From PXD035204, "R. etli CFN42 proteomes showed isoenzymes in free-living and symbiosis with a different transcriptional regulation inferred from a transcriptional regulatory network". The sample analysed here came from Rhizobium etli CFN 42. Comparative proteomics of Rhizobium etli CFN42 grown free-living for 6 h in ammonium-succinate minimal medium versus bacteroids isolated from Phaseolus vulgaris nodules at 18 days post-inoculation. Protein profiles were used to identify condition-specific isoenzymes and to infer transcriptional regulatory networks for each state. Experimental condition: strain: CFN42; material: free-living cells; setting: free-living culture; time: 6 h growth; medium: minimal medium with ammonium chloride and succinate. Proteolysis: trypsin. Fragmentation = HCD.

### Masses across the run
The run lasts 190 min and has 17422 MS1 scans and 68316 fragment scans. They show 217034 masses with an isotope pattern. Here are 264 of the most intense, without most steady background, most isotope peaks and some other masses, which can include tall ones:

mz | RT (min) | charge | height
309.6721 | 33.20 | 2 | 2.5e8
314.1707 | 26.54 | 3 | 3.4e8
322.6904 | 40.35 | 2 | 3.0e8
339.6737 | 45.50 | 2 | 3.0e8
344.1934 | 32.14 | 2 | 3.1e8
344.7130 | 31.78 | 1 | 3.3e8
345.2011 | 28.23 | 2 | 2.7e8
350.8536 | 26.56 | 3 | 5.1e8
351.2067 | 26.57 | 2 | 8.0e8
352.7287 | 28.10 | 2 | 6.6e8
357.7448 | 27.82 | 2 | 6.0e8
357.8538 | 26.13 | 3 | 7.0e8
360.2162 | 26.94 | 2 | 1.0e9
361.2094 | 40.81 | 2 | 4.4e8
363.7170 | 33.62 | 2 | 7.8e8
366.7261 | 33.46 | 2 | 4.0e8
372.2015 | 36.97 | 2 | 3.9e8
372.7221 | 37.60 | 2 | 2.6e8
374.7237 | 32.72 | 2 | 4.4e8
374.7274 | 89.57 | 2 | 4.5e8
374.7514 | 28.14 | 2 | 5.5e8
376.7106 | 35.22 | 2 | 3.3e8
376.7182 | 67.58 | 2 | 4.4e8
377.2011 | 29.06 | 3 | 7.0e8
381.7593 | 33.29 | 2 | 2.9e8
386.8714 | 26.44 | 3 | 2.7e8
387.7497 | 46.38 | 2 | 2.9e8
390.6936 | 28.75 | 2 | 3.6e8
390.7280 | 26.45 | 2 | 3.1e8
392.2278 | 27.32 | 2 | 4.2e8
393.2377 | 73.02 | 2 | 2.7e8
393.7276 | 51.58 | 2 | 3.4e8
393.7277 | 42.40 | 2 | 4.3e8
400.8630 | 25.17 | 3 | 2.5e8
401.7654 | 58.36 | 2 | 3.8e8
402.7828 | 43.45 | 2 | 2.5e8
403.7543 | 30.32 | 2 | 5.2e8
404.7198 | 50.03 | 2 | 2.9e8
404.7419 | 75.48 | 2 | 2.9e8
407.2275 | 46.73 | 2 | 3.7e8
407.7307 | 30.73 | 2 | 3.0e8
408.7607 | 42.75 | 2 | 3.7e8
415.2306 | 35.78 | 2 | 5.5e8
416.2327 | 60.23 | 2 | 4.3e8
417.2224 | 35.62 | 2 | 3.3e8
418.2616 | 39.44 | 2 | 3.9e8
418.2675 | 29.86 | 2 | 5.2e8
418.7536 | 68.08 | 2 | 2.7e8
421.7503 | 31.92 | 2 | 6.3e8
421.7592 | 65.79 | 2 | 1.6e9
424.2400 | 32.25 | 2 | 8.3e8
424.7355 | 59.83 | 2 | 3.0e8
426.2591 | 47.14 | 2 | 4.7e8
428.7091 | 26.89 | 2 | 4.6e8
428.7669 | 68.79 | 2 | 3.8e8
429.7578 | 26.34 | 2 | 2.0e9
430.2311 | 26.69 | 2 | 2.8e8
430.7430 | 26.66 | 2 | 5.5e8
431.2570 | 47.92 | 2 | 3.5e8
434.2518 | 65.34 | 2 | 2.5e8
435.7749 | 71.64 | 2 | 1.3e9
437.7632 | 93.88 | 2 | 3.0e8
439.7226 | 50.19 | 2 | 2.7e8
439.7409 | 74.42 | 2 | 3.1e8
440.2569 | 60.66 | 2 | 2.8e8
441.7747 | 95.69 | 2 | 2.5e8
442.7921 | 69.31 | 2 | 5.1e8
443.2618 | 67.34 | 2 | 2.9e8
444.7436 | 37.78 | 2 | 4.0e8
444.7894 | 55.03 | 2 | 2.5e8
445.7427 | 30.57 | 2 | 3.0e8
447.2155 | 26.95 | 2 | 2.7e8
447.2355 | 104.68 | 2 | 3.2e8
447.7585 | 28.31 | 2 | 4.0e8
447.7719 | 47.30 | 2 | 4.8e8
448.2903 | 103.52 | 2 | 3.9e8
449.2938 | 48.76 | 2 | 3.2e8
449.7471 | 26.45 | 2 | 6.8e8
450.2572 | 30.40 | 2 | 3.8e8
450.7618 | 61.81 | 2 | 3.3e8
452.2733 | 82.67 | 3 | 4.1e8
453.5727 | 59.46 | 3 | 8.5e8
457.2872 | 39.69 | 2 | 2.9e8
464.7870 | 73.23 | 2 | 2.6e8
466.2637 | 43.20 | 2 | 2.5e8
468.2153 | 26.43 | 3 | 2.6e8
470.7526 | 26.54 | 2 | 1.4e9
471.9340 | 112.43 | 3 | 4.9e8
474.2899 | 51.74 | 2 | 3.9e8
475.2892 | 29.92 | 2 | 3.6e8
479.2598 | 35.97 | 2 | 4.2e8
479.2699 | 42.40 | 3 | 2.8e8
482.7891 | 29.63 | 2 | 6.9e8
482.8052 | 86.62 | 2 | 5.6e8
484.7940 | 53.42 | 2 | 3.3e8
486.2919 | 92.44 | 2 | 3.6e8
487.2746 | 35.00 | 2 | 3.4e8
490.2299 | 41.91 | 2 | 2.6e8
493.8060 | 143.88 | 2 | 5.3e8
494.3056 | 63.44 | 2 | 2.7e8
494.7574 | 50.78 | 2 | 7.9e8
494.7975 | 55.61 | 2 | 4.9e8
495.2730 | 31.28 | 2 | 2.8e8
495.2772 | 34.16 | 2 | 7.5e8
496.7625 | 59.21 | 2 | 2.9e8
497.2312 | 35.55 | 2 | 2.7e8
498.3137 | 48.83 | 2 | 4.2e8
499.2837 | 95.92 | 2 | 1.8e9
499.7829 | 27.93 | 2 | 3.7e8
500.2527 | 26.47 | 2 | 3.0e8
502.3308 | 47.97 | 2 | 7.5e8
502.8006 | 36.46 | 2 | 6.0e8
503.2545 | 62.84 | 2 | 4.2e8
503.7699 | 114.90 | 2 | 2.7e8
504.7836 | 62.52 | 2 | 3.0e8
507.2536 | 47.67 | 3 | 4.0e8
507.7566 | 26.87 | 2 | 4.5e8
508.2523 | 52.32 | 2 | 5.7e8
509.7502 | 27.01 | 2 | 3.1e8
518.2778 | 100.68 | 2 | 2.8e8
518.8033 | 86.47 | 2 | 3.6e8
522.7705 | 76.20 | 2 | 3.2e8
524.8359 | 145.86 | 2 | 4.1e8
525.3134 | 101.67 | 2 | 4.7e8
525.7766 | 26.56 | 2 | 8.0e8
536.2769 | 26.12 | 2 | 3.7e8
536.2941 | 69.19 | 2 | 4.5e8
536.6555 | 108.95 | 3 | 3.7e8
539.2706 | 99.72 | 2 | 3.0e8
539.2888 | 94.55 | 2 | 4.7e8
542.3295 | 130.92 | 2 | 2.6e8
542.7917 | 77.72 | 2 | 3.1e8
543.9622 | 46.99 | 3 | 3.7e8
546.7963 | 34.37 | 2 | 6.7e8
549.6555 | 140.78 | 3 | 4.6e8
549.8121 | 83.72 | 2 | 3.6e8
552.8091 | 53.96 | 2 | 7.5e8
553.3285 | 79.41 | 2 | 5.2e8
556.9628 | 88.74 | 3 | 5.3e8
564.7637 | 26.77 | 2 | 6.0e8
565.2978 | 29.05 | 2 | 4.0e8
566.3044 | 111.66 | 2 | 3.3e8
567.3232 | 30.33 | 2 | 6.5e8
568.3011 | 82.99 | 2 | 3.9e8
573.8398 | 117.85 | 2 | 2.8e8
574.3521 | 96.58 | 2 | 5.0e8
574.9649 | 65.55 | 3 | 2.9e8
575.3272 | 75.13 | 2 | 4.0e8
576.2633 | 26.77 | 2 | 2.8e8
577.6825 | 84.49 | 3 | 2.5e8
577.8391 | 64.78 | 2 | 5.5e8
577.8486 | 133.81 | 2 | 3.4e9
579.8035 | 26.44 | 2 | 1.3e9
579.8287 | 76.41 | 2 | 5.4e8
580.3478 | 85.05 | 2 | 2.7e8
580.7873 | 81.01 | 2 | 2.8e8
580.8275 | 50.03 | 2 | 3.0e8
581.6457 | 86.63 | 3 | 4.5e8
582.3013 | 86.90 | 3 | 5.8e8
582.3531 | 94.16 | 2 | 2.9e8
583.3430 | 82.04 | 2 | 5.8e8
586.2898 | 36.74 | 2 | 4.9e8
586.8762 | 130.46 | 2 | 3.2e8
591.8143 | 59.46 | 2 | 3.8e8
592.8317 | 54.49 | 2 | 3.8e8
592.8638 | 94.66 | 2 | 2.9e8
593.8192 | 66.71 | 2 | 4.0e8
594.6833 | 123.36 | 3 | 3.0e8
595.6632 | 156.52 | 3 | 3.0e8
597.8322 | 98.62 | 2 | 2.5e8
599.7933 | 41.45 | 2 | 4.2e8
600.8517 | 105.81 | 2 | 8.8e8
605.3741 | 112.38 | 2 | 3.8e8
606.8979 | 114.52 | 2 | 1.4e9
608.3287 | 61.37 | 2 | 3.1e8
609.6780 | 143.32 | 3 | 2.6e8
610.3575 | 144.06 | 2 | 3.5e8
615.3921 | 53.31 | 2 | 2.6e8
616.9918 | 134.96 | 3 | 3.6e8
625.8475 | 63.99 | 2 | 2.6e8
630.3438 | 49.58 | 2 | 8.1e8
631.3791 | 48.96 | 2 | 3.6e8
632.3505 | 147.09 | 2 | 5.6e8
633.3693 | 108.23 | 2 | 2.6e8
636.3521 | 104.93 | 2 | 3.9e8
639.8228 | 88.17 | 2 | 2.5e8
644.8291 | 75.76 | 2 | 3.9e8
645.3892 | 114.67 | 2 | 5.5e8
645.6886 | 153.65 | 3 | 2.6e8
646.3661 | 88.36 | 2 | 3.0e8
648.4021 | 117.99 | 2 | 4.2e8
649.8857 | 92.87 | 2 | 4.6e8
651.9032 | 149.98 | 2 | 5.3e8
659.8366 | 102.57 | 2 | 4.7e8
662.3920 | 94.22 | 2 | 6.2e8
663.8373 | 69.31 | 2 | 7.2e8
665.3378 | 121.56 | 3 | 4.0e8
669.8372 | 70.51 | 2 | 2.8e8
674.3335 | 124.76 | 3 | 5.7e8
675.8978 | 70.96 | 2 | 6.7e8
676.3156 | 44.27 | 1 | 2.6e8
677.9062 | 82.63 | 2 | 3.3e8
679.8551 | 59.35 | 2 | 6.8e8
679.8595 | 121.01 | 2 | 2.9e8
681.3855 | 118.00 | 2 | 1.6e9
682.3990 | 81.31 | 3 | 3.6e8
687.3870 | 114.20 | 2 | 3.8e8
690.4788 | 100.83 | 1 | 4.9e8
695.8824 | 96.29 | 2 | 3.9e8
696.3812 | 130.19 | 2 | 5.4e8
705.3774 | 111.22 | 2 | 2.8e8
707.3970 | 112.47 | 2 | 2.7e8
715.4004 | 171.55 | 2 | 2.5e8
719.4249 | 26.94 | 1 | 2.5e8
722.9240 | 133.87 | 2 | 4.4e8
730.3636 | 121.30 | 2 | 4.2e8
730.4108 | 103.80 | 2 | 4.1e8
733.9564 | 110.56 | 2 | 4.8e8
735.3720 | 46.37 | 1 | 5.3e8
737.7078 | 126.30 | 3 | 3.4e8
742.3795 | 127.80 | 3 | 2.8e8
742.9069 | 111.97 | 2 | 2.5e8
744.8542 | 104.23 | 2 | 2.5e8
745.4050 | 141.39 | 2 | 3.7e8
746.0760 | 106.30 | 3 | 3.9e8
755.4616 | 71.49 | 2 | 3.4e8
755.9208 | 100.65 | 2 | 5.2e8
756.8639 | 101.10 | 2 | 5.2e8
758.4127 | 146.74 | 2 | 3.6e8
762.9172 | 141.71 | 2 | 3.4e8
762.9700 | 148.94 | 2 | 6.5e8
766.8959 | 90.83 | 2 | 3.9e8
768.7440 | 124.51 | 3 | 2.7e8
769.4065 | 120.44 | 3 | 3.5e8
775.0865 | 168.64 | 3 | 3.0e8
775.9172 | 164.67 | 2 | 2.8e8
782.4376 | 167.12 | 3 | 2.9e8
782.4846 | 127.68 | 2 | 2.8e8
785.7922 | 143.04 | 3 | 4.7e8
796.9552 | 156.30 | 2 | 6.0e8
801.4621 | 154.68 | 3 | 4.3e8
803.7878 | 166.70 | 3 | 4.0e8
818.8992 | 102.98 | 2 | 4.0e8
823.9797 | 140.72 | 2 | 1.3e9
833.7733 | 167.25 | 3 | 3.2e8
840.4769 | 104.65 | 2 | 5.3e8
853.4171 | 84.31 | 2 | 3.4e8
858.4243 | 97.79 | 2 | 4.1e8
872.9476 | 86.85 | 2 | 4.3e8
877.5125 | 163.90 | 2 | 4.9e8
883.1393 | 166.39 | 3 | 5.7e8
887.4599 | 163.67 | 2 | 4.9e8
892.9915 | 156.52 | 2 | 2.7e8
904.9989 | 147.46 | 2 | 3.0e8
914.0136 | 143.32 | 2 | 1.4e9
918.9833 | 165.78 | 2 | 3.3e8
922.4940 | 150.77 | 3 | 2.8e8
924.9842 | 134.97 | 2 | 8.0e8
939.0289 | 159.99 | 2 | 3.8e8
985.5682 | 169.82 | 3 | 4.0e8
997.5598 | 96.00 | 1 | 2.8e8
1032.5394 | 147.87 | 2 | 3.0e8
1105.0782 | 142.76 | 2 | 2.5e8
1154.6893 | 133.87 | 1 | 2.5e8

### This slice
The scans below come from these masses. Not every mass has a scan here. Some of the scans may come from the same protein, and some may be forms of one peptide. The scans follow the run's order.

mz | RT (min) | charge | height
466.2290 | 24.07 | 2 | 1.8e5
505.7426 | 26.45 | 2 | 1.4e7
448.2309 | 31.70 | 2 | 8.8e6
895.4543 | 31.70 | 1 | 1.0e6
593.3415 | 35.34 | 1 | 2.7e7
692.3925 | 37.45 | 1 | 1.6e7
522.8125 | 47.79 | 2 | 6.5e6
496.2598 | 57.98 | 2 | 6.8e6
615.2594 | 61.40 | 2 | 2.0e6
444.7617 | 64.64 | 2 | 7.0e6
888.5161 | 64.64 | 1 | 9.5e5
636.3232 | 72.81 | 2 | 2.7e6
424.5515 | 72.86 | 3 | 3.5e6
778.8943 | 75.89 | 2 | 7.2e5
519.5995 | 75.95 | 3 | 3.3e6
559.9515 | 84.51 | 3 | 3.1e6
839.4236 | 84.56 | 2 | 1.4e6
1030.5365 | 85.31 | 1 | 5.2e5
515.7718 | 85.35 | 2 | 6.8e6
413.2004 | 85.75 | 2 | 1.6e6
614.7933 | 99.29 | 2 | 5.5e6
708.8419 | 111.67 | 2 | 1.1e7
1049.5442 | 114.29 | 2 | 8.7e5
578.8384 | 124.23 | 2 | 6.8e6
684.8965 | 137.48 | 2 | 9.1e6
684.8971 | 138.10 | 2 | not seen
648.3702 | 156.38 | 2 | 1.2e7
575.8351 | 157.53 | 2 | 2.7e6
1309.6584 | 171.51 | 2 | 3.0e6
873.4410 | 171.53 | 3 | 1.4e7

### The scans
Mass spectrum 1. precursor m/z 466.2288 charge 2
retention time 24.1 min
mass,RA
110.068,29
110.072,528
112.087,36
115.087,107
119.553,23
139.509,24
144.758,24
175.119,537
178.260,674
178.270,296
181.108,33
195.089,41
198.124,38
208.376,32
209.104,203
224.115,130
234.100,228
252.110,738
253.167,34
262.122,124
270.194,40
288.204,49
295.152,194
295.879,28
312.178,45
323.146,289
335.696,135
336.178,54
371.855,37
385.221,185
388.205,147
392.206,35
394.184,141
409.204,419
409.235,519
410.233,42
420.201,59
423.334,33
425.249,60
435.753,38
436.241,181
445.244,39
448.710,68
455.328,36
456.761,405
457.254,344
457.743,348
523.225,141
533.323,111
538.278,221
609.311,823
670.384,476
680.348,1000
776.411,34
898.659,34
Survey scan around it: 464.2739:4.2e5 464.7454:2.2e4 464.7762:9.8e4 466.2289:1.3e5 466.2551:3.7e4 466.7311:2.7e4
Possible sequences:
1. GGHAAQ(deam)PHR - 0.99
From: Hyppurate hydrolase protein (hipO, Q2K3K5)
Annotated peaks: {"175.12": "y1", "312.18": "y2", "409.24": "y3", "538.28": "y4", "609.31": "y5", "680.35": "y6", "409.20": "y7(2+)", "252.11": "b3", "323.15": "b4", "394.18": "b5", "523.23": "b6", "295.15": "y2-NH3", "392.21": "y3-NH3", "234.10": "b3-H2O", "224.12": "a3", "181.11": "internal HA-CO", "195.09": "internal GH", "209.10": "internal HA", "110.07": "imm H", "112.09": "imm R-NH3"}

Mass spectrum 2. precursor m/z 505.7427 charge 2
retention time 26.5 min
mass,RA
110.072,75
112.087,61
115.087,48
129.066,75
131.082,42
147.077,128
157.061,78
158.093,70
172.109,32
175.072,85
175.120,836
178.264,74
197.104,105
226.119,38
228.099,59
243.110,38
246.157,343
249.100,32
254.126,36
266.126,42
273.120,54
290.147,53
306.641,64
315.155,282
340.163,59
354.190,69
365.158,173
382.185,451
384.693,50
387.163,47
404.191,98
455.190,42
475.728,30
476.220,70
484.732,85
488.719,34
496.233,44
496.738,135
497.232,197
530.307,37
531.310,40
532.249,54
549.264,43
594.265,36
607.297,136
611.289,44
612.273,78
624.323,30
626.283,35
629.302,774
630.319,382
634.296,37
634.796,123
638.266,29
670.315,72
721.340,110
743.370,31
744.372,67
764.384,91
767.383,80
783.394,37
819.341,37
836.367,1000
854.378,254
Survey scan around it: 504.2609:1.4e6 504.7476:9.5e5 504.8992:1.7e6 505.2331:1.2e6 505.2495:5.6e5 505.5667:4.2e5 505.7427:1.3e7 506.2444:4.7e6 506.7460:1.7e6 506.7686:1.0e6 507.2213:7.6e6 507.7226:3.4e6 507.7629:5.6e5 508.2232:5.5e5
Possible sequences:
1. (pyro)-QGGRPQNDR - 0.99
From: Small ribosomal subunit protein bS1 (RHE_CH00891, Q2KBT4)
Annotated peaks: {"175.12": "y1", "290.15": "y2", "404.19": "y3", "532.25": "y4", "629.30": "y5", "315.16": "y5(2+)", "382.19": "b4", "607.30": "b6", "721.34": "b7", "836.37": "b8", "158.09": "y1-NH3", "273.12": "y2-NH3", "387.16": "y3-NH3", "611.29": "y5-H2O", "612.27": "y5-NH3", "306.64": "y5-NH3(2+)", "384.69": "y6-NH3(2+)", "365.16": "b4-NH3", "819.34": "b8-NH3", "354.19": "a4", "496.74": "parent-H2O(2+)", "497.23": "parent-NH3(2+)", "226.12": "internal PQ", "243.11": "internal QN", "340.16": "internal PQN", "455.19": "internal PQND", "112.09": "imm R-NH3"}

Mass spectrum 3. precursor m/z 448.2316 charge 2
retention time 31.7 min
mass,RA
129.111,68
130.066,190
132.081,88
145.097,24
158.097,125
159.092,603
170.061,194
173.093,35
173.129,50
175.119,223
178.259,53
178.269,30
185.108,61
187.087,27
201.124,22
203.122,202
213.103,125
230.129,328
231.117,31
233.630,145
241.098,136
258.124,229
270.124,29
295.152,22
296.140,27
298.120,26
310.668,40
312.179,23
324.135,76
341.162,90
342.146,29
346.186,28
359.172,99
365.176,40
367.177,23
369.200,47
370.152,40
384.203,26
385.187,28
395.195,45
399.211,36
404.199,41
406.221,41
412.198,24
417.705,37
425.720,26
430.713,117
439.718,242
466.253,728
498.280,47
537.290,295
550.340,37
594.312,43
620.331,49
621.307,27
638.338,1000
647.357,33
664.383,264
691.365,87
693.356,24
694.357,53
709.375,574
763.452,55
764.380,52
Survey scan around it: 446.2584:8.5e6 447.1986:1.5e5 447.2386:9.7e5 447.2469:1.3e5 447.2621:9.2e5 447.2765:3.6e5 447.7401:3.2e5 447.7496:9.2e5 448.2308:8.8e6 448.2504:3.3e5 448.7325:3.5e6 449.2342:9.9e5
Possible sequences:
1. WATAPGHR - 0.99
From: Small ribosomal subunit protein bS1 (RHE_CH00891, Q2KBT4)
Annotated peaks: {"175.12": "y1", "312.18": "y2", "369.20": "y3", "466.25": "y4", "233.63": "y4(2+)", "537.29": "y5", "638.34": "y6", "709.38": "y7", "258.12": "b2", "359.17": "b3", "295.15": "y2-NH3", "620.33": "y6-H2O", "621.31": "y6-NH3", "310.67": "y6-H2O(2+)", "691.37": "y7-H2O", "346.19": "y7-H2O(2+)", "341.16": "b3-H2O", "412.20": "b4-H2O", "230.13": "a2", "439.72": "parent-NH3(2+)", "145.10": "internal AT-CO", "173.09": "internal AT", "159.09": "imm W"}

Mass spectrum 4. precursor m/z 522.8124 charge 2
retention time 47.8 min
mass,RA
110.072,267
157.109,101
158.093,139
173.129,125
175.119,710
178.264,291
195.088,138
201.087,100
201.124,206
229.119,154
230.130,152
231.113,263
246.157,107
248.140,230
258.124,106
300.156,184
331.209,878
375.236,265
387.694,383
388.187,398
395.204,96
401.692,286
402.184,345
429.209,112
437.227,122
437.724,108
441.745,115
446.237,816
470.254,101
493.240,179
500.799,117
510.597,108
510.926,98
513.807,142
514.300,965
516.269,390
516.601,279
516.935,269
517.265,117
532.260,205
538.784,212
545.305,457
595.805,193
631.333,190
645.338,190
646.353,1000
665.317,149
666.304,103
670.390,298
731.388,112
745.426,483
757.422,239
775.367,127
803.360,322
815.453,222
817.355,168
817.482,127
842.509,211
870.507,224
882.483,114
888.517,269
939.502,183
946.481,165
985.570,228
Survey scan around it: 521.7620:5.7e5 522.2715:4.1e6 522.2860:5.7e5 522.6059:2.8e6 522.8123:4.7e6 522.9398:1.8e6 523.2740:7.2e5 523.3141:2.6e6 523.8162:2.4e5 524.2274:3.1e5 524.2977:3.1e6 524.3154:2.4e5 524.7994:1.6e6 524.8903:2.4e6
Possible sequences:
1. RATIVESIR - 0.99
From: Small ribosomal subunit protein bS1 (RHE_CH00891, Q2KBT4)
Annotated peaks: {"175.12": "y1", "375.24": "y3", "817.48": "y7", "888.52": "y8", "670.39": "b6", "757.42": "b7", "870.51": "b8", "157.11": "y1-H2O", "158.09": "y1-NH3", "842.51": "a8", "513.81": "parent-H2O(2+)", "514.30": "parent-NH3(2+)"}

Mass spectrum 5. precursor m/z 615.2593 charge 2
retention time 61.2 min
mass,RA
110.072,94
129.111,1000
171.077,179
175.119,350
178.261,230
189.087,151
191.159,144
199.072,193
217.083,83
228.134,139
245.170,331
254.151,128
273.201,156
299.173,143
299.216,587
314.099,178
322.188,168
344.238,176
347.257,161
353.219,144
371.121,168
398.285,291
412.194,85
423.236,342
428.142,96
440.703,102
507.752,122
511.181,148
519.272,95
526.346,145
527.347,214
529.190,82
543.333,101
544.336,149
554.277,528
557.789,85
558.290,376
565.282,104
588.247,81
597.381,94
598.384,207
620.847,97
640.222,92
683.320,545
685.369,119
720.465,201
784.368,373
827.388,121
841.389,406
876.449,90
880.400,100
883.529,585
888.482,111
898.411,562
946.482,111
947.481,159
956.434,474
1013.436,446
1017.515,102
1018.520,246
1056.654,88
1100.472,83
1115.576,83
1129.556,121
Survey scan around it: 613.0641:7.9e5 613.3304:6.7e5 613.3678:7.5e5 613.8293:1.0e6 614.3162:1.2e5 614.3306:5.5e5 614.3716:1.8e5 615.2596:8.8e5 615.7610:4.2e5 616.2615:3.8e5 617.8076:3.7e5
Possible sequences:
1. ESDGGTEMTFR - 0.99
From: Hypothetical conserved protein (RHE_CH01075, Q2KBA3)
Annotated peaks: {"175.12": "y1", "322.19": "y2", "423.24": "y3", "554.28": "y4", "683.32": "y5", "784.37": "y6", "841.39": "y7", "898.41": "y8", "1013.44": "y9", "1100.47": "y10", "217.08": "b2", "412.19": "y7-H2O(2+)", "880.40": "y8-H2O", "440.70": "y8-H2O(2+)", "199.07": "b2-H2O", "314.10": "b3-H2O", "371.12": "b4-H2O", "428.14": "b5-H2O", "529.19": "b6-H2O", "189.09": "a2"}

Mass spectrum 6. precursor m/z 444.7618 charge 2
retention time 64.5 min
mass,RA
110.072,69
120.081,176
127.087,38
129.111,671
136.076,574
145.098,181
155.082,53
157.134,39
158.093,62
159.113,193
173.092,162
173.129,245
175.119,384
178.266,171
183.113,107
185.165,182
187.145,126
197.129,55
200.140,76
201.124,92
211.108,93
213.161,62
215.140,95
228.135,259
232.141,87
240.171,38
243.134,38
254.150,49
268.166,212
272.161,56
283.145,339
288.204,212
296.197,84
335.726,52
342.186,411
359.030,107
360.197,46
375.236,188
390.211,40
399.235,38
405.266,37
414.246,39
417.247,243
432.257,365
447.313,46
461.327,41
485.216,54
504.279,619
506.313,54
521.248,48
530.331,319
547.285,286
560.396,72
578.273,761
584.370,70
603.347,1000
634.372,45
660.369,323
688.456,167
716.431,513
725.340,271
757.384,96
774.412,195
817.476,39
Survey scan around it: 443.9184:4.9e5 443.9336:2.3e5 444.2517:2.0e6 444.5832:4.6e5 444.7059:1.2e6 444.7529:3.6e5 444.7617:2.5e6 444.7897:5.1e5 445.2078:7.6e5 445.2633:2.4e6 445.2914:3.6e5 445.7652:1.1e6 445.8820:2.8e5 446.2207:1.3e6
Compared with scan 4, the neutral mass is about 156.10 Da lighter. Recurring here: scan 4's y1, y3 and y7.
Possible sequences:
1. ATIVESIR - 0.99
From: Small ribosomal subunit protein bS1 (RHE_CH00891, Q2KBT4)
Annotated peaks: {"175.12": "y1", "288.20": "y2", "375.24": "y3", "504.28": "y4", "603.35": "y5", "716.43": "y6", "817.48": "y7", "173.09": "b2", "158.09": "y1-NH3", "155.08": "b2-H2O", "268.17": "b3-H2O", "145.10": "a2"}

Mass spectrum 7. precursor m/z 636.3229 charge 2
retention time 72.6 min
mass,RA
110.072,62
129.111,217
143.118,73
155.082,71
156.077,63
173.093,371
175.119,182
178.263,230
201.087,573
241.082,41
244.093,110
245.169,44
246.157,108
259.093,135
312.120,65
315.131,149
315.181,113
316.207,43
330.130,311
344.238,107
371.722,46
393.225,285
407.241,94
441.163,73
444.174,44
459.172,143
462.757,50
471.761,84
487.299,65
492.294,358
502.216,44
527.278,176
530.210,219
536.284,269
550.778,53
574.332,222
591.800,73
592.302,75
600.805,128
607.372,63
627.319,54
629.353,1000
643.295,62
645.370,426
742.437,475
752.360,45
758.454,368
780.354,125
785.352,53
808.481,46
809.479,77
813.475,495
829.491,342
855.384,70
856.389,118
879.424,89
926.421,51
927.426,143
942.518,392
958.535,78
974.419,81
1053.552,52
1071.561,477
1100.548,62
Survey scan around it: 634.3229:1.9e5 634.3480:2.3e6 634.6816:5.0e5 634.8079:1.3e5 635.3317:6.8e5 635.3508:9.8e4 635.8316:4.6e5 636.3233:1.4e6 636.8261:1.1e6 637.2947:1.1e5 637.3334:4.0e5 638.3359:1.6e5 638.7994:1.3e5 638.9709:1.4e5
Possible sequences:
1. AEEEAIHVFAR - 0.99
From: Small ribosomal subunit protein bS1 (RHE_CH00891, Q2KBT4)
Annotated peaks: {"175.12": "y1", "246.16": "y2", "393.23": "y3", "492.29": "y4", "629.35": "y5", "315.18": "y5(2+)", "742.44": "y6", "371.72": "y6(2+)", "813.48": "y7", "407.24": "y7(2+)", "942.52": "y8", "471.76": "y8(2+)", "1071.56": "y9", "536.28": "y9(2+)", "600.81": "y10(2+)", "201.09": "b2", "330.13": "b3", "459.17": "b4", "530.21": "b5", "643.30": "b6", "780.35": "b7", "879.42": "b8", "462.76": "y8-H2O(2+)", "1053.55": "y9-H2O", "527.28": "y9-H2O(2+)", "591.80": "y10-H2O(2+)", "312.12": "b3-H2O", "441.16": "b4-H2O", "173.09": "a2", "502.22": "a5", "752.36": "a7", "627.32": "parent-H2O(2+)", "241.08": "internal EE-H2O", "259.09": "internal EE", "110.07": "imm H", "592.30": "y10-H2O(2+) 13C"}

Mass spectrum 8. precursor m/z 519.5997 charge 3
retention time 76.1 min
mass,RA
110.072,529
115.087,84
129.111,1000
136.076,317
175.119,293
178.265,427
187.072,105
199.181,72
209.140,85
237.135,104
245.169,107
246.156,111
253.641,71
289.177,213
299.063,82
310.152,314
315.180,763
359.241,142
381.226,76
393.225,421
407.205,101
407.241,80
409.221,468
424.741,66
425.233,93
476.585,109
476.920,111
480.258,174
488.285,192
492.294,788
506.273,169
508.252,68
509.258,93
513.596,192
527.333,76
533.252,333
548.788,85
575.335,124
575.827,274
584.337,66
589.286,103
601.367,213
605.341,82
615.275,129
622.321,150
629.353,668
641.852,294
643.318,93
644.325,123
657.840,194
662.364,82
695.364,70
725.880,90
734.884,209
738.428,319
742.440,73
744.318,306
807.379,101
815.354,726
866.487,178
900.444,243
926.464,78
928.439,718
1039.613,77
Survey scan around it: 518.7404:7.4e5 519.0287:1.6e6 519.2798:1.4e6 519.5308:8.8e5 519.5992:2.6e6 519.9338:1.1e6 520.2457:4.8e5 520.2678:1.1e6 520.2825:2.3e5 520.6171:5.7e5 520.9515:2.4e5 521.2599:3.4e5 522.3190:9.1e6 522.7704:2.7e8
Relative to scan 7, the neutral mass is about 285.15 Da heavier. Recurring here: scan 7's y1, y2, y3, y4, y5, y5(2+), y6 and y7(2+). Moved by the same mass: that scan's b3 to 615.28 (b5 here), b4 to 744.32 (b6 here), b5 to 815.35 (b7 here), b6 to 928.44 (b8 here).
Possible sequences:
1. ERAEEEAIHVFAR - 0.99
From: Small ribosomal subunit protein bS1 (RHE_CH00891, Q2KBT4)
Annotated peaks: {"175.12": "y1", "246.16": "y2", "393.23": "y3", "492.29": "y4", "629.35": "y5", "315.18": "y5(2+)", "742.44": "y6", "407.24": "y7(2+)", "476.59": "y12(3+)", "615.28": "b5", "744.32": "b6", "815.35": "b7", "928.44": "b8", "533.25": "b9(2+)", "900.44": "a8", "513.60": "parent-H2O(3+)", "209.14": "internal HV-CO", "237.14": "internal HV", "110.07": "imm H", "476.92": "y12(3+) 13C"}

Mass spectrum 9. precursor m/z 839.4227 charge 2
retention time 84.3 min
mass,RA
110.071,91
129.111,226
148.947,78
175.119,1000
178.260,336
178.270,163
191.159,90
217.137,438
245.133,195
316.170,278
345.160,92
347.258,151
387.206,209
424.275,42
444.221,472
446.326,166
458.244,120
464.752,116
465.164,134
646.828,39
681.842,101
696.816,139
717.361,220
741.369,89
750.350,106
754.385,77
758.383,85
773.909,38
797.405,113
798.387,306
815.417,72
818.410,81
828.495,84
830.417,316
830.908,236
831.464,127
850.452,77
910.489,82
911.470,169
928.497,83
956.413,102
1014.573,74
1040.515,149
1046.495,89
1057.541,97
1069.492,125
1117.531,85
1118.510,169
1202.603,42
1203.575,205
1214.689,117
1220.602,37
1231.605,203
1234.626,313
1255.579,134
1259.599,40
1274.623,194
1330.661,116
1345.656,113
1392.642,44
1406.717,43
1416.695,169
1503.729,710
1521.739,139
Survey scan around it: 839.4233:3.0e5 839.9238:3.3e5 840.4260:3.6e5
Possible sequences:
1. MIAAAYEIGASRPGDR - 0.99
From: Small ribosomal subunit protein bS1 (RHE_CH00891, Q2KBT4)
Annotated peaks: {"175.12": "y1", "444.22": "y4", "815.42": "y8", "928.50": "y9", "464.75": "y9(2+)", "1057.54": "y10", "1220.60": "y11", "681.84": "y13(2+)", "717.36": "y14(2+)", "773.91": "y15(2+)", "245.13": "b2", "316.17": "b3", "387.21": "b4", "458.24": "b5", "750.35": "b7", "1234.63": "b12", "1503.73": "b15", "741.37": "y7-NH3", "797.41": "y8-H2O", "798.39": "y8-NH3", "910.49": "y9-H2O", "911.47": "y9-NH3", "1040.52": "y10-NH3", "1202.60": "y11-H2O", "1203.58": "y11-NH3", "1274.62": "y12-NH3", "1345.66": "y13-NH3", "1416.70": "y14-NH3", "217.14": "a2", "830.42": "parent-H2O(2+)", "830.91": "parent-NH3(2+)"}

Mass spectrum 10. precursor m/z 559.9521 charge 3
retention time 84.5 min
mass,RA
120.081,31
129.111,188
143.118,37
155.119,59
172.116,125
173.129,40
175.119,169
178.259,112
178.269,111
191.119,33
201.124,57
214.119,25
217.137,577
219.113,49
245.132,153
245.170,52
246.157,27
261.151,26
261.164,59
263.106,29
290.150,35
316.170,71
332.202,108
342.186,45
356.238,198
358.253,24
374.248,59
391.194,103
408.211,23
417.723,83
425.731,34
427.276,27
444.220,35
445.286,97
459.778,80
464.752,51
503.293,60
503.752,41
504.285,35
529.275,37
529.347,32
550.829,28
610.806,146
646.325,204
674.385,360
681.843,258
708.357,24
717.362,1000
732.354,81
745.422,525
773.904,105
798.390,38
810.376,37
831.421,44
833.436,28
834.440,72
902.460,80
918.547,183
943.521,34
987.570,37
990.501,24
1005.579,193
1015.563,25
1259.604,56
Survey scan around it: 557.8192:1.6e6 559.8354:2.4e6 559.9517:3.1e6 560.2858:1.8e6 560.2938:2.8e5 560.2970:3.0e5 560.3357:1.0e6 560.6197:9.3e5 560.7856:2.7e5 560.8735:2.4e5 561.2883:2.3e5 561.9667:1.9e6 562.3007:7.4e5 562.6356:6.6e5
Same neutral mass as scan 9, at another charge and at about the same time. The peaks in common include that scan's b2, b3, y1, y4, y9(2+), y13(2+), y14(2+) and y15(2+).
Possible sequences:
1. MIAAAYEIGASRPGDR - 0.99
From: Small ribosomal subunit protein bS1 (RHE_CH00891, Q2KBT4)
Annotated peaks: {"175.12": "y1", "290.15": "y2", "444.22": "y4", "408.21": "y8(2+)", "464.75": "y9(2+)", "529.28": "y10(2+)", "610.81": "y11(2+)", "646.33": "y12(2+)", "681.84": "y13(2+)", "717.36": "y14(2+)", "773.90": "y15(2+)", "245.13": "b2", "316.17": "b3", "798.39": "y8-NH3", "708.36": "y14-H2O(2+)", "217.14": "a2", "214.12": "internal AAA"}

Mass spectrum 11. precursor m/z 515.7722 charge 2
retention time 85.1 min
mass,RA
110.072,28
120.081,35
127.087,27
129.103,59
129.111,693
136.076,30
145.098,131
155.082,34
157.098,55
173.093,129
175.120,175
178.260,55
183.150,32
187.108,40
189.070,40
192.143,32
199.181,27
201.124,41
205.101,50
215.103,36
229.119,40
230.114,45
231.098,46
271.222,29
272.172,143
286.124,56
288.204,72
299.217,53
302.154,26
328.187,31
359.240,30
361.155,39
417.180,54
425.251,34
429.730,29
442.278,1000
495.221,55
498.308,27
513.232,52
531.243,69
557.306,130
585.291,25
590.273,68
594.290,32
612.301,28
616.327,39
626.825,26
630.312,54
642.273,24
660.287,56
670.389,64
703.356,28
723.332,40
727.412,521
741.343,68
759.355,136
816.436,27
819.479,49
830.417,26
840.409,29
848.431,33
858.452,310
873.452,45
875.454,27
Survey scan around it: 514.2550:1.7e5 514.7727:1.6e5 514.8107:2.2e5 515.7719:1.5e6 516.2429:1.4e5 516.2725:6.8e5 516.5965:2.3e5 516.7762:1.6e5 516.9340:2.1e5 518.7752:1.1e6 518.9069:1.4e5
Possible sequences:
1. ATMGLDPGIR - 0.99
From: Small ribosomal subunit protein bS1 (RHE_CH00891, Q2KBT4)
Annotated peaks: {"175.12": "y1", "288.20": "y2", "442.28": "y4", "557.31": "y5", "670.39": "y6", "727.41": "y7", "858.45": "y8", "429.73": "y8(2+)", "173.09": "b2", "361.16": "b4", "425.25": "y4-NH3", "155.08": "b2-H2O", "286.12": "b3-H2O", "145.10": "a2", "189.07": "internal MG", "201.12": "internal LD-CO", "229.12": "internal LD", "302.15": "internal MGL", "417.18": "internal MGLD"}

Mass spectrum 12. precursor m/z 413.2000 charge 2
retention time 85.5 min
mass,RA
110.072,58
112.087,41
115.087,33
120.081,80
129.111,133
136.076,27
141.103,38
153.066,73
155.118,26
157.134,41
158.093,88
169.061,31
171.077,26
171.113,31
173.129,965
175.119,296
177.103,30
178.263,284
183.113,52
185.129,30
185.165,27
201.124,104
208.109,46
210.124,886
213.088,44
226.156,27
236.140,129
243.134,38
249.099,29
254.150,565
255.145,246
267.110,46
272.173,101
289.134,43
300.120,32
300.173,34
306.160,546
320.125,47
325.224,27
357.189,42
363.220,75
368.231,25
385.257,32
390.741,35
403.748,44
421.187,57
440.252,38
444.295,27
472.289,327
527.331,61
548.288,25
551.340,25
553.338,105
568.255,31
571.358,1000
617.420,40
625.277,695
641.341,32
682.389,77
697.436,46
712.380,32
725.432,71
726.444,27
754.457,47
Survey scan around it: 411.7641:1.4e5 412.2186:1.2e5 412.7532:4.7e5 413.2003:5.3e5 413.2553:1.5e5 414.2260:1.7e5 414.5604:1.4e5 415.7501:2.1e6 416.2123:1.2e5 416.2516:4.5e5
Possible sequences:
1. SLGFDMR - 0.45
2. SIGFDMR - 0.45
From: Galactosyltransferase protein (lpsB1, Q2K1T1)
Annotated peaks under the best match: {"175.12": "y1", "306.16": "y2", "421.19": "y3", "568.26": "y4", "625.28": "y5", "201.12": "b2", "158.09": "y1-NH3", "289.13": "y2-NH3", "183.11": "b2-H2O", "173.13": "a2", "320.13": "internal GFD", "112.09": "imm R-NH3", "120.08": "imm F"}

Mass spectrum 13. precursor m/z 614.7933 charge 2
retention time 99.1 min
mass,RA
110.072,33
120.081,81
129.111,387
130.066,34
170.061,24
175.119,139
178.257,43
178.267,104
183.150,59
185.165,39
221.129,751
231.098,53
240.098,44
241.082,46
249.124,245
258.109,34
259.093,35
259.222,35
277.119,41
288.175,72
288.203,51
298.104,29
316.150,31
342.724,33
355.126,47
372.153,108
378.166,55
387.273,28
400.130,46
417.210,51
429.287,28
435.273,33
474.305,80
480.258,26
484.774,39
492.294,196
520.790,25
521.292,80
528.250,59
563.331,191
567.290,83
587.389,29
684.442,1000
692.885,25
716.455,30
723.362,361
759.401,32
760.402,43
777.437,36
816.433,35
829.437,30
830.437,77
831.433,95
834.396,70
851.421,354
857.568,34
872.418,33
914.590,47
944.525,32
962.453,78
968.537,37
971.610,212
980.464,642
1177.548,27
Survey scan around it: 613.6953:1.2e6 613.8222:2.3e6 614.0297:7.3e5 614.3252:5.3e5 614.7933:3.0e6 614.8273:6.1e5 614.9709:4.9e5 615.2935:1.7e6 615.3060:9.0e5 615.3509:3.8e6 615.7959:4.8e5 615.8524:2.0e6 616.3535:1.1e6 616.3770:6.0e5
Possible sequences:
1. TFEQC(cam)AGFLR - 0.99
From: Small ribosomal subunit protein bS1 (RHE_CH00891, Q2KBT4)
Annotated peaks: {"175.12": "y1", "288.20": "y2", "435.27": "y3", "492.29": "y4", "563.33": "y5", "723.36": "y6", "851.42": "y7", "980.46": "y8", "249.12": "b2", "378.17": "b3", "834.40": "y7-NH3", "962.45": "y8-H2O", "221.13": "a2", "240.10": "internal EQ-H2O", "258.11": "internal EQ", "277.12": "internal FE", "120.08": "imm F"}

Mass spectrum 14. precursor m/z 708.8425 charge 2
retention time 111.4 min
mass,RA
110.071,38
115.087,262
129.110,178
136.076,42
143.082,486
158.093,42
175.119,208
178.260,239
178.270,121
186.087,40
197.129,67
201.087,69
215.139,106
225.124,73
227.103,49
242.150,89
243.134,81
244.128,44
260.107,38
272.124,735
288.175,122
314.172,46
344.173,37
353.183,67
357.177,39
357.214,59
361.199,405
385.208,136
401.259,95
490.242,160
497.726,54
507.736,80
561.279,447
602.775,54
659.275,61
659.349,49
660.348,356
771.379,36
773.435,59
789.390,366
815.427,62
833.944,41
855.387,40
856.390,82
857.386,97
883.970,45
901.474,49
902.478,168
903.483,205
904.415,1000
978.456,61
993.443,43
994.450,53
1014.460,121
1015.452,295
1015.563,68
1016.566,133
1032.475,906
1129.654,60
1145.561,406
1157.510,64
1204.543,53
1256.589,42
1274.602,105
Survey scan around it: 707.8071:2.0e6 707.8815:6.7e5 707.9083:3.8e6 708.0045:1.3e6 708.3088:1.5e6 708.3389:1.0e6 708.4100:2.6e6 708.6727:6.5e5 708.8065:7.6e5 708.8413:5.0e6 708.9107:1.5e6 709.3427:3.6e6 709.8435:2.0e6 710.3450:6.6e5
Possible sequences:
1. AAELQDEVAEWR - 0.99
From: Hyppurate hydrolase protein (hipO, Q2K3K5)
Annotated peaks: {"175.12": "y1", "361.20": "y2", "490.24": "y3", "561.28": "y4", "660.35": "y5", "789.39": "y6", "904.42": "y7", "1032.48": "y8", "1145.56": "y9", "1274.60": "y10", "143.08": "b2", "272.12": "b3", "385.21": "b4", "158.09": "y1-NH3", "344.17": "y2-NH3", "771.38": "y6-H2O", "1014.46": "y8-H2O", "1015.45": "y8-NH3", "507.74": "y8-H2O(2+)", "1256.59": "y10-H2O", "115.09": "a2", "244.13": "a3", "357.21": "a4", "201.09": "internal AE", "215.14": "internal EL-CO", "225.12": "internal EL-H2O", "242.15": "internal LQ", "243.13": "internal EL", "314.17": "internal AEL", "357.18": "internal LQD"}

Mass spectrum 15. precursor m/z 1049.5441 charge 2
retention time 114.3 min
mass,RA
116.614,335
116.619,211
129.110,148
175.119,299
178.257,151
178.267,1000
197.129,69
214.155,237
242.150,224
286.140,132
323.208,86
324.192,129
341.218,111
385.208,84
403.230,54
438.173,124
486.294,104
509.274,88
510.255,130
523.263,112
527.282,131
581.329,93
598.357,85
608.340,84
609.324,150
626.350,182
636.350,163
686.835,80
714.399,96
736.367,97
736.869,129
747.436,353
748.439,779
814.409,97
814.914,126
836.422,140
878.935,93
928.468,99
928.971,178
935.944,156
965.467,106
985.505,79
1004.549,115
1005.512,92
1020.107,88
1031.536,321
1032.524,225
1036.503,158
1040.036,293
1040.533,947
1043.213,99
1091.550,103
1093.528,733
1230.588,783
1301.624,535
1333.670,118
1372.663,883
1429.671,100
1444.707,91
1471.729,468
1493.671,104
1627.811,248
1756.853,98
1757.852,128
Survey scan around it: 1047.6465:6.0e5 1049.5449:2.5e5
Possible sequences:
1. QIVEGVVAAHGAEAEISFNR as its M+1 isotope - 0.99
From: Hyppurate hydrolase protein (hipO, Q2K3K5)
Annotated peaks: {"175.12": "y1", "523.26": "y4", "636.35": "y5", "836.42": "y7", "965.47": "y8", "1036.50": "y9", "1093.53": "y10", "1230.59": "y11", "1301.62": "y12", "1372.66": "y13", "686.84": "y13(2+)", "1471.73": "y14", "736.37": "y14(2+)", "1627.81": "y16", "814.41": "y16(2+)", "1756.85": "y17", "878.94": "y17(2+)", "928.47": "y18(2+)", "242.15": "b2", "341.22": "b3", "527.28": "b5", "626.35": "b6", "1004.55": "b10", "323.21": "b3-H2O", "324.19": "b3-NH3", "509.27": "b5-H2O", "510.26": "b5-NH3", "608.34": "b6-H2O", "609.32": "b6-NH3", "1444.71": "b15-NH3", "214.16": "a2", "598.36": "a6", "1040.04": "parent-H2O(2+)", "1040.53": "parent-NH3(2+)", "286.14": "internal VEG", "385.21": "internal VEGV", "736.87": "y14(2+) 13C", "814.91": "y16(2+) 13C", "928.97": "y18(2+) 13C", "1757.85": "y17 13C"}

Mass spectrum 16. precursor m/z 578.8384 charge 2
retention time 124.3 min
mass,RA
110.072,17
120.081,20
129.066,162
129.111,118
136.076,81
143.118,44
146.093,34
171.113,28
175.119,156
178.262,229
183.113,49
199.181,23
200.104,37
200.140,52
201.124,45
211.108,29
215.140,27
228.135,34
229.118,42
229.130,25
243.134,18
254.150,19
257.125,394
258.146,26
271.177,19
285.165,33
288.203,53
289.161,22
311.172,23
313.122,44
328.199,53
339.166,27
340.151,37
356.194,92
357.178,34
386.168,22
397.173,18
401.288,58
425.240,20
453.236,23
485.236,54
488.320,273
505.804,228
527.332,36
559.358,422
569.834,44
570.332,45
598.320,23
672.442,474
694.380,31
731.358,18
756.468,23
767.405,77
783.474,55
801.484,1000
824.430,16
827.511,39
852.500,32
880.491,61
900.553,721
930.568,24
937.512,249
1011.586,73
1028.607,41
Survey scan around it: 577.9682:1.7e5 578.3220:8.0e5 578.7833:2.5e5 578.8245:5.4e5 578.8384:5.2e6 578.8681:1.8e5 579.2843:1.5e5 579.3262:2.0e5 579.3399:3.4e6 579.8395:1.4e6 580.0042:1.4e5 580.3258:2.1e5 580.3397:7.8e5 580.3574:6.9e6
Possible sequences:
1. GAQVELASLIR - 0.99
From: Small ribosomal subunit protein bS1 (RHE_CH00891, Q2KBT4)
Annotated peaks: {"175.12": "y1", "288.20": "y2", "401.29": "y3", "488.32": "y4", "559.36": "y5", "672.44": "y6", "801.48": "y7", "900.55": "y8", "1028.61": "y9", "129.07": "b2", "257.13": "b3", "356.19": "b4", "485.24": "b5", "598.32": "b6", "271.18": "y2-NH3", "783.47": "y7-H2O", "1011.59": "y9-NH3", "505.80": "y9-H2O(2+)", "339.17": "b4-NH3", "229.13": "a3", "328.20": "a4", "569.83": "parent-H2O(2+)", "183.11": "internal SL-H2O", "200.10": "internal AQ", "200.14": "internal QV-CO", "201.12": "internal SL", "211.11": "internal VE-H2O", "215.14": "internal EL-CO", "228.14": "internal QV", "229.12": "internal VE", "243.13": "internal EL", "357.18": "internal QVE", "570.33": "parent-H2O(2+) 13C"}

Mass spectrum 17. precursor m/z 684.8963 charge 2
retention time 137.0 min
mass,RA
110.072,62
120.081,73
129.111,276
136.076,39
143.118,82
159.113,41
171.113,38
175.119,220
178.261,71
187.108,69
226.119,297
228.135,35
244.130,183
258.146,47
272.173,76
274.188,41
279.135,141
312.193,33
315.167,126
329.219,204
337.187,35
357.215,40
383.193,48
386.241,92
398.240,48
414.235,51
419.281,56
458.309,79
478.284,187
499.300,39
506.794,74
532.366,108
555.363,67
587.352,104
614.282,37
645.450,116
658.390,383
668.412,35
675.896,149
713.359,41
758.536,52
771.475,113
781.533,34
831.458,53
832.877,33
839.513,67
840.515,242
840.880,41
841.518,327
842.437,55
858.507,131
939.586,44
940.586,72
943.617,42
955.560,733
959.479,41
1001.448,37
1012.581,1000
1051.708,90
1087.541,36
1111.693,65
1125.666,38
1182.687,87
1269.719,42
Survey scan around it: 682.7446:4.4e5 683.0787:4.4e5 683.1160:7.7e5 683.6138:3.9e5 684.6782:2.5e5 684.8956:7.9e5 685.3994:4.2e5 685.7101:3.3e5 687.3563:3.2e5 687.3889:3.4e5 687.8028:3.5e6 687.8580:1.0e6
Possible sequences:
1. VSGLGPSIAEAIVR - 0.99
From: Small ribosomal subunit protein bS1 (RHE_CH00891, Q2KBT4)
Annotated peaks: {"175.12": "y1", "274.19": "y2", "458.31": "y4", "587.35": "y5", "658.39": "y6", "771.48": "y7", "386.24": "y7(2+)", "858.51": "y8", "955.56": "y9", "478.28": "y9(2+)", "1012.58": "y10", "506.79": "y10(2+)", "1125.67": "y11", "1182.69": "y12", "1269.72": "y13", "187.11": "b2", "244.13": "b3", "357.22": "b4", "414.24": "b5", "226.12": "b3-H2O", "159.11": "a2", "329.22": "a4", "675.90": "parent-H2O(2+)", "143.12": "internal GL-CO", "171.11": "internal GL", "228.14": "internal GLG", "258.15": "internal SGL", "315.17": "internal SGLG"}

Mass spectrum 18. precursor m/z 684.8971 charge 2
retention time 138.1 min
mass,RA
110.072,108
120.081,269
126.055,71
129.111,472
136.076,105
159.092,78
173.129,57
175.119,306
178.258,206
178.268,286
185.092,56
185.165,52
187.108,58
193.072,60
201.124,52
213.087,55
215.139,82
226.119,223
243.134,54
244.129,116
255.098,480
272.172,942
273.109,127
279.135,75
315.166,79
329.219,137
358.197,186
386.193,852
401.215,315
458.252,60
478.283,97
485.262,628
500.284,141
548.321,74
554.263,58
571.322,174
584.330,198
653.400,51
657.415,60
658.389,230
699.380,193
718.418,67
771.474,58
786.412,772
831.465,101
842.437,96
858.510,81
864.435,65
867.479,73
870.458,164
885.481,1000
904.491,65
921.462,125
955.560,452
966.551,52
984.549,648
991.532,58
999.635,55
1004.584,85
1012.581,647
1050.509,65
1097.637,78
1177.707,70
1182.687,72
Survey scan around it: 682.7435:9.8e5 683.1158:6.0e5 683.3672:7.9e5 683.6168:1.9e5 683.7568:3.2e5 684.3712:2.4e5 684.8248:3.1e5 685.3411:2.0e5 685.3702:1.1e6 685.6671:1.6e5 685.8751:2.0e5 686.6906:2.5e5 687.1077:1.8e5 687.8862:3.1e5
The same precursor as scan 17. The peaks in common include that scan's y1, y6, y7, y8, y9, y9(2+), y10 and y12.
Possible sequences:
1. VSGLGPSIAEAIVR - 0.99
From: Small ribosomal subunit protein bS1 (RHE_CH00891, Q2KBT4)
Annotated peaks: {"175.12": "y1", "658.39": "y6", "771.47": "y7", "858.51": "y8", "955.56": "y9", "478.28": "y9(2+)", "1012.58": "y10", "1182.69": "y12", "187.11": "b2", "244.13": "b3", "226.12": "b3-H2O"}

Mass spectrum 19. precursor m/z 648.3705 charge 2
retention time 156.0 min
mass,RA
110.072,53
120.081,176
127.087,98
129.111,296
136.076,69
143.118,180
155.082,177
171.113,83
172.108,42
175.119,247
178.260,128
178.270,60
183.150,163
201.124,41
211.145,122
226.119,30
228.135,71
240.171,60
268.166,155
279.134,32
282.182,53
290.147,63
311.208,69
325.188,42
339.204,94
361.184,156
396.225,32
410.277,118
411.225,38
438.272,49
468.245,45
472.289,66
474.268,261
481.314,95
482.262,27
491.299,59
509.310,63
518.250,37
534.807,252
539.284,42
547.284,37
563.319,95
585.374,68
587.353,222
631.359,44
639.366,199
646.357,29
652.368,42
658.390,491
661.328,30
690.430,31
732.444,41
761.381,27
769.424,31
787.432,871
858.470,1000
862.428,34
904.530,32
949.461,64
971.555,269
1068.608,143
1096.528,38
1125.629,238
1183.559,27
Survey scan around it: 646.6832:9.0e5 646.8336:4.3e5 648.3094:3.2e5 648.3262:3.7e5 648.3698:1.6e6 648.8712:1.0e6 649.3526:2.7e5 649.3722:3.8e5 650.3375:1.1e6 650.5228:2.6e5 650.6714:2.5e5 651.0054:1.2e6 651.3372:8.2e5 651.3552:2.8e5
Possible sequences:
1. GLGPLAEAILADR - 0.99
From: Small ribosomal subunit protein bS1 (RHE_CH00891, Q2KBT4)
Annotated peaks: {"175.12": "y1", "290.15": "y2", "361.18": "y3", "474.27": "y4", "587.35": "y5", "658.39": "y6", "787.43": "y7", "858.47": "y8", "971.56": "y9", "1068.61": "y10", "534.81": "y10(2+)", "1125.63": "y11", "563.32": "y11(2+)", "171.11": "b2", "228.14": "b3", "325.19": "b4", "438.27": "b5", "509.31": "b6", "769.42": "y7-H2O", "491.30": "b6-H2O", "143.12": "a2", "410.28": "a5", "481.31": "a6", "639.37": "parent-H2O(2+)", "127.09": "internal GP-CO", "155.08": "internal GP", "183.15": "internal PL-CO", "211.15": "internal PL", "268.17": "internal LGP", "282.18": "internal PLA", "339.20": "internal GPLA", "411.23": "internal PLAE", "482.26": "internal PLAEA"}

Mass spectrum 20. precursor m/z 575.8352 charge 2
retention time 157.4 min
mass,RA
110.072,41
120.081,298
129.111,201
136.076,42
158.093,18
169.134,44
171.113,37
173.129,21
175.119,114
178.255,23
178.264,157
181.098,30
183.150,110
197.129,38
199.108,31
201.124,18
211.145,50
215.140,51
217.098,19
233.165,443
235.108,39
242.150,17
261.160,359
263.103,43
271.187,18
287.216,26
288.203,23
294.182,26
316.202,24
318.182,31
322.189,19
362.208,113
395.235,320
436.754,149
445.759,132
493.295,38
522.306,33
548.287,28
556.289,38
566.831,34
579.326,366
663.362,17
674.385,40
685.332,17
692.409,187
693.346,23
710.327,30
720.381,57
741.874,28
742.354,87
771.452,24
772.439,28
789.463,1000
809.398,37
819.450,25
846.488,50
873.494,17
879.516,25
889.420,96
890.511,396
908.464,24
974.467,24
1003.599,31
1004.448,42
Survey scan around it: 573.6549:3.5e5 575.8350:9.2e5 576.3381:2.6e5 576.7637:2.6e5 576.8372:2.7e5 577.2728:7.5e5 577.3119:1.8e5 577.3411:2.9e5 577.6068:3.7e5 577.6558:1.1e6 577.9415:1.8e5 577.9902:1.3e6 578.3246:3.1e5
Possible sequences:
1. FLTPIGSFLR - 0.99
From: Galactosyltransferase protein (lpsB1, Q2K1T1)
Annotated peaks: {"175.12": "y1", "288.20": "y2", "522.31": "y4", "579.33": "y5", "692.41": "y6", "789.46": "y7", "395.24": "y7(2+)", "890.51": "y8", "445.76": "y8(2+)", "1003.60": "y9", "261.16": "b2", "362.21": "b3", "158.09": "y1-NH3", "771.45": "y7-H2O", "772.44": "y7-NH3", "436.75": "y8-H2O(2+)", "493.30": "y9-H2O(2+)", "233.17": "a2", "566.83": "parent-H2O(2+)", "171.11": "internal IG", "181.10": "internal TP-H2O", "183.15": "internal PI-CO", "197.13": "internal LT-H2O", "199.11": "internal TP", "211.15": "internal PI", "215.14": "internal LT", "217.10": "internal SF-H2O", "235.11": "internal SF", "120.08": "imm F"}

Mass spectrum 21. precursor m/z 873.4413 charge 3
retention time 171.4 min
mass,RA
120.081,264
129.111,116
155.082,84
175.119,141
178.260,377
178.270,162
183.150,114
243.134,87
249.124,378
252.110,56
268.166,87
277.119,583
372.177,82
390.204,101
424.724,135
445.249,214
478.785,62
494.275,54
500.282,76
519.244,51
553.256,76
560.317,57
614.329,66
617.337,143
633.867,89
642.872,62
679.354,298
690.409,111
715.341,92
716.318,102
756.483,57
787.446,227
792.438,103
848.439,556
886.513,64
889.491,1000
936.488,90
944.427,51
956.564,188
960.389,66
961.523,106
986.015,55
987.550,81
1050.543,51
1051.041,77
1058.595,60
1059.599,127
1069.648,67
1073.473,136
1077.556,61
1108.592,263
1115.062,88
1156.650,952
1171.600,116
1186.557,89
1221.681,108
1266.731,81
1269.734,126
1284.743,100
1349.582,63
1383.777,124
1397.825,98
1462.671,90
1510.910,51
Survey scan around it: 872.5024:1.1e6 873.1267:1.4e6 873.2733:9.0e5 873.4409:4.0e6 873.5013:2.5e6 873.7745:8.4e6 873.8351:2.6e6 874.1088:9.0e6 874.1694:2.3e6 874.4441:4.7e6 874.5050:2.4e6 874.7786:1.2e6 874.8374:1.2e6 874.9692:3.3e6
Possible sequences:
1. FEIEEVYGMHNLPGLPIGQFATR - 0.99
From: Hyppurate hydrolase protein (hipO, Q2K3K5)
Annotated peaks: {"175.12": "y1", "494.28": "y4", "679.35": "y6", "792.44": "y7", "889.49": "y8", "445.25": "y8(2+)", "1059.60": "y10", "1156.65": "y11", "1269.73": "y12", "1383.78": "y13", "936.49": "y17(2+)", "986.02": "y18(2+)", "1050.54": "y19(2+)", "1115.06": "y20(2+)", "1171.60": "y21(2+)", "277.12": "b2", "390.20": "b3", "519.24": "b4", "1349.58": "b11", "1462.67": "b12", "249.12": "a2", "155.08": "internal PG", "243.13": "internal EI", "252.11": "internal HN", "268.17": "internal LPG", "372.18": "internal EIE", "614.33": "internal PIGQFA", "120.08": "imm F", "1051.04": "y19(2+) 13C"}

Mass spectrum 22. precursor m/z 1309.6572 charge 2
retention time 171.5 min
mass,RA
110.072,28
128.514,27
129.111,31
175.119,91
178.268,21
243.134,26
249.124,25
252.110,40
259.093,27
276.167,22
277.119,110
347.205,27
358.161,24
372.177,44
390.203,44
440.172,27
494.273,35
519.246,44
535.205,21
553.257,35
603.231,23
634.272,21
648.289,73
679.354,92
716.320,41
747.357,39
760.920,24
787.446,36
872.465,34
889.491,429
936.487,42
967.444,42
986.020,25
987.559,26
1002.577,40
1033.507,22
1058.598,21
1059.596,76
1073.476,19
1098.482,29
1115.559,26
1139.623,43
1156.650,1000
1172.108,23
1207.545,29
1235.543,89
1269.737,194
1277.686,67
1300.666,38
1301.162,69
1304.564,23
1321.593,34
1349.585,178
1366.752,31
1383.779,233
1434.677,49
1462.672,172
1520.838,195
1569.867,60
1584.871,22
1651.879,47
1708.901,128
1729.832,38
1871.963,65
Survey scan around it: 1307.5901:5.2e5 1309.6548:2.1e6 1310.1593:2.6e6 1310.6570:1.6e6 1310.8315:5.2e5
The same neutral mass as scan 21, at another charge and at about the same time. Shared peaks include scan 21's y6, y8, y10, y11, y12, y13, y17(2+) and y18(2+).
Possible sequences:
1. FEIEEVYGMHNLPGLPIGQFATR - 0.99
From: Hyppurate hydrolase protein (hipO, Q2K3K5)
Annotated peaks: {"175.12": "y1", "276.17": "y2", "347.21": "y3", "494.27": "y4", "679.35": "y6", "889.49": "y8", "1002.58": "y9", "1059.60": "y10", "1156.65": "y11", "1269.74": "y12", "1383.78": "y13", "1520.84": "y14", "760.92": "y14(2+)", "1651.88": "y15", "1708.90": "y16", "1871.96": "y17", "936.49": "y17(2+)", "986.02": "y18(2+)", "277.12": "b2", "390.20": "b3", "519.25": "b4", "648.29": "b5", "747.36": "b6", "967.44": "b8", "1098.48": "b9", "1235.54": "b10", "1349.59": "b11", "1462.67": "b12", "1729.83": "b15", "872.47": "y8-NH3", "1139.62": "y11-NH3", "1366.75": "y13-NH3", "249.12": "a2", "1207.55": "a10", "1321.59": "a11", "1434.68": "a12", "1300.67": "parent-H2O(2+)", "243.13": "internal EI", "252.11": "internal HN", "259.09": "internal EE", "358.16": "internal EEV", "372.18": "internal EIE", "440.17": "internal GMHN", "110.07": "imm H", "1301.16": "parent-H2O(2+) 13C"}

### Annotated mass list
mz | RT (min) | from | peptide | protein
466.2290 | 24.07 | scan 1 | GGHAAQ(deam)PHR | hipO
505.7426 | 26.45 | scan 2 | (pyro)-QGGRPQNDR | Small ribosomal subunit protein bS1 (Q2KBT4)
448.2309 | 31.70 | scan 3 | WATAPGHR | Small ribosomal subunit protein bS1 (Q2KBT4)
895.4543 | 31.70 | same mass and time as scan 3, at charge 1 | WATAPGHR | Small ribosomal subunit protein bS1 (Q2KBT4)
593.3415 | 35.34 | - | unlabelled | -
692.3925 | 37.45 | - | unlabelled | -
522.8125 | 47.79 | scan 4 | RATIVESIR | Small ribosomal subunit protein bS1 (Q2KBT4)
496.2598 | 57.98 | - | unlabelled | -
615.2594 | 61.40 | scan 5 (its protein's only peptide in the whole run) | ESDGGTEMTFR | Hypothetical conserved protein (Q2KBA3) (rests on one peptide)
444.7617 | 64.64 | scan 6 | ATIVESIR | Small ribosomal subunit protein bS1 (Q2KBT4)
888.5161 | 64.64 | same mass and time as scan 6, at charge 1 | ATIVESIR | Small ribosomal subunit protein bS1 (Q2KBT4)
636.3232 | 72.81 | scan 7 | AEEEAIHVFAR | Small ribosomal subunit protein bS1 (Q2KBT4)
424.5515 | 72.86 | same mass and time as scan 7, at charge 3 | AEEEAIHVFAR | Small ribosomal subunit protein bS1 (Q2KBT4)
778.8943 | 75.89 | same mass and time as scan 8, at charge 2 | ERAEEEAIHVFAR | Small ribosomal subunit protein bS1 (Q2KBT4)
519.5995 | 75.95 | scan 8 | ERAEEEAIHVFAR | Small ribosomal subunit protein bS1 (Q2KBT4)
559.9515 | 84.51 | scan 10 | MIAAAYEIGASRPGDR | Small ribosomal subunit protein bS1 (Q2KBT4)
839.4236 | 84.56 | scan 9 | MIAAAYEIGASRPGDR | Small ribosomal subunit protein bS1 (Q2KBT4)
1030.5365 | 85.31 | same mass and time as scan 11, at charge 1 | ATMGLDPGIR | Small ribosomal subunit protein bS1 (Q2KBT4)
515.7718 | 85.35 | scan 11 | ATMGLDPGIR | Small ribosomal subunit protein bS1 (Q2KBT4)
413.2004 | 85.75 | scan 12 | SLGFDMR (I or L uncertain) | lpsB1
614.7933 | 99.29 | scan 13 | TFEQC(cam)AGFLR | Small ribosomal subunit protein bS1 (Q2KBT4)
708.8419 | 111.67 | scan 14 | AAELQDEVAEWR | hipO
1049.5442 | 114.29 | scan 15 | QIVEGVVAAHGAEAEISFNR as its M+1 isotope | hipO
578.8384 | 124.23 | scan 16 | GAQVELASLIR | Small ribosomal subunit protein bS1 (Q2KBT4)
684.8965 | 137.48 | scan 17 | VSGLGPSIAEAIVR | Small ribosomal subunit protein bS1 (Q2KBT4)
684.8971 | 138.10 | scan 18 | VSGLGPSIAEAIVR | Small ribosomal subunit protein bS1 (Q2KBT4)
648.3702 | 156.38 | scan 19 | GLGPLAEAILADR | Small ribosomal subunit protein bS1 (Q2KBT4)
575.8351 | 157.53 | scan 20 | FLTPIGSFLR | lpsB1
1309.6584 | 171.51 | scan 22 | FEIEEVYGMHNLPGLPIGQFATR | hipO
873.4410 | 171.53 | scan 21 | FEIEEVYGMHNLPGLPIGQFATR | hipO

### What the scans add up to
- Scans 1, 14, 15, 21 and 22: 4 peptides of Hyppurate hydrolase protein (hipO, Q2K3K5). These scans cover residues 7-18, 155-177, 196-204 and 276-295 of its 387 residues.
- Scans 2, 3, 4, 6, 7, 8, 9, 10, 11, 13, 16, 17, 18 and 19: 12 peptides of Small ribosomal subunit protein bS1 (RHE_CH00891, Q2KBT4). These scans cover residues 72-80, 124-136, 215-222, 255-270, 298-310, 325-334, 365-375, 508-521, 545-554 and 737-745 of its 769 residues.
- Scans 12 and 20: 2 peptides of Galactosyltransferase protein (lpsB1, Q2K1T1). These scans cover residues 78-87 and 165-171 of its 188 residues.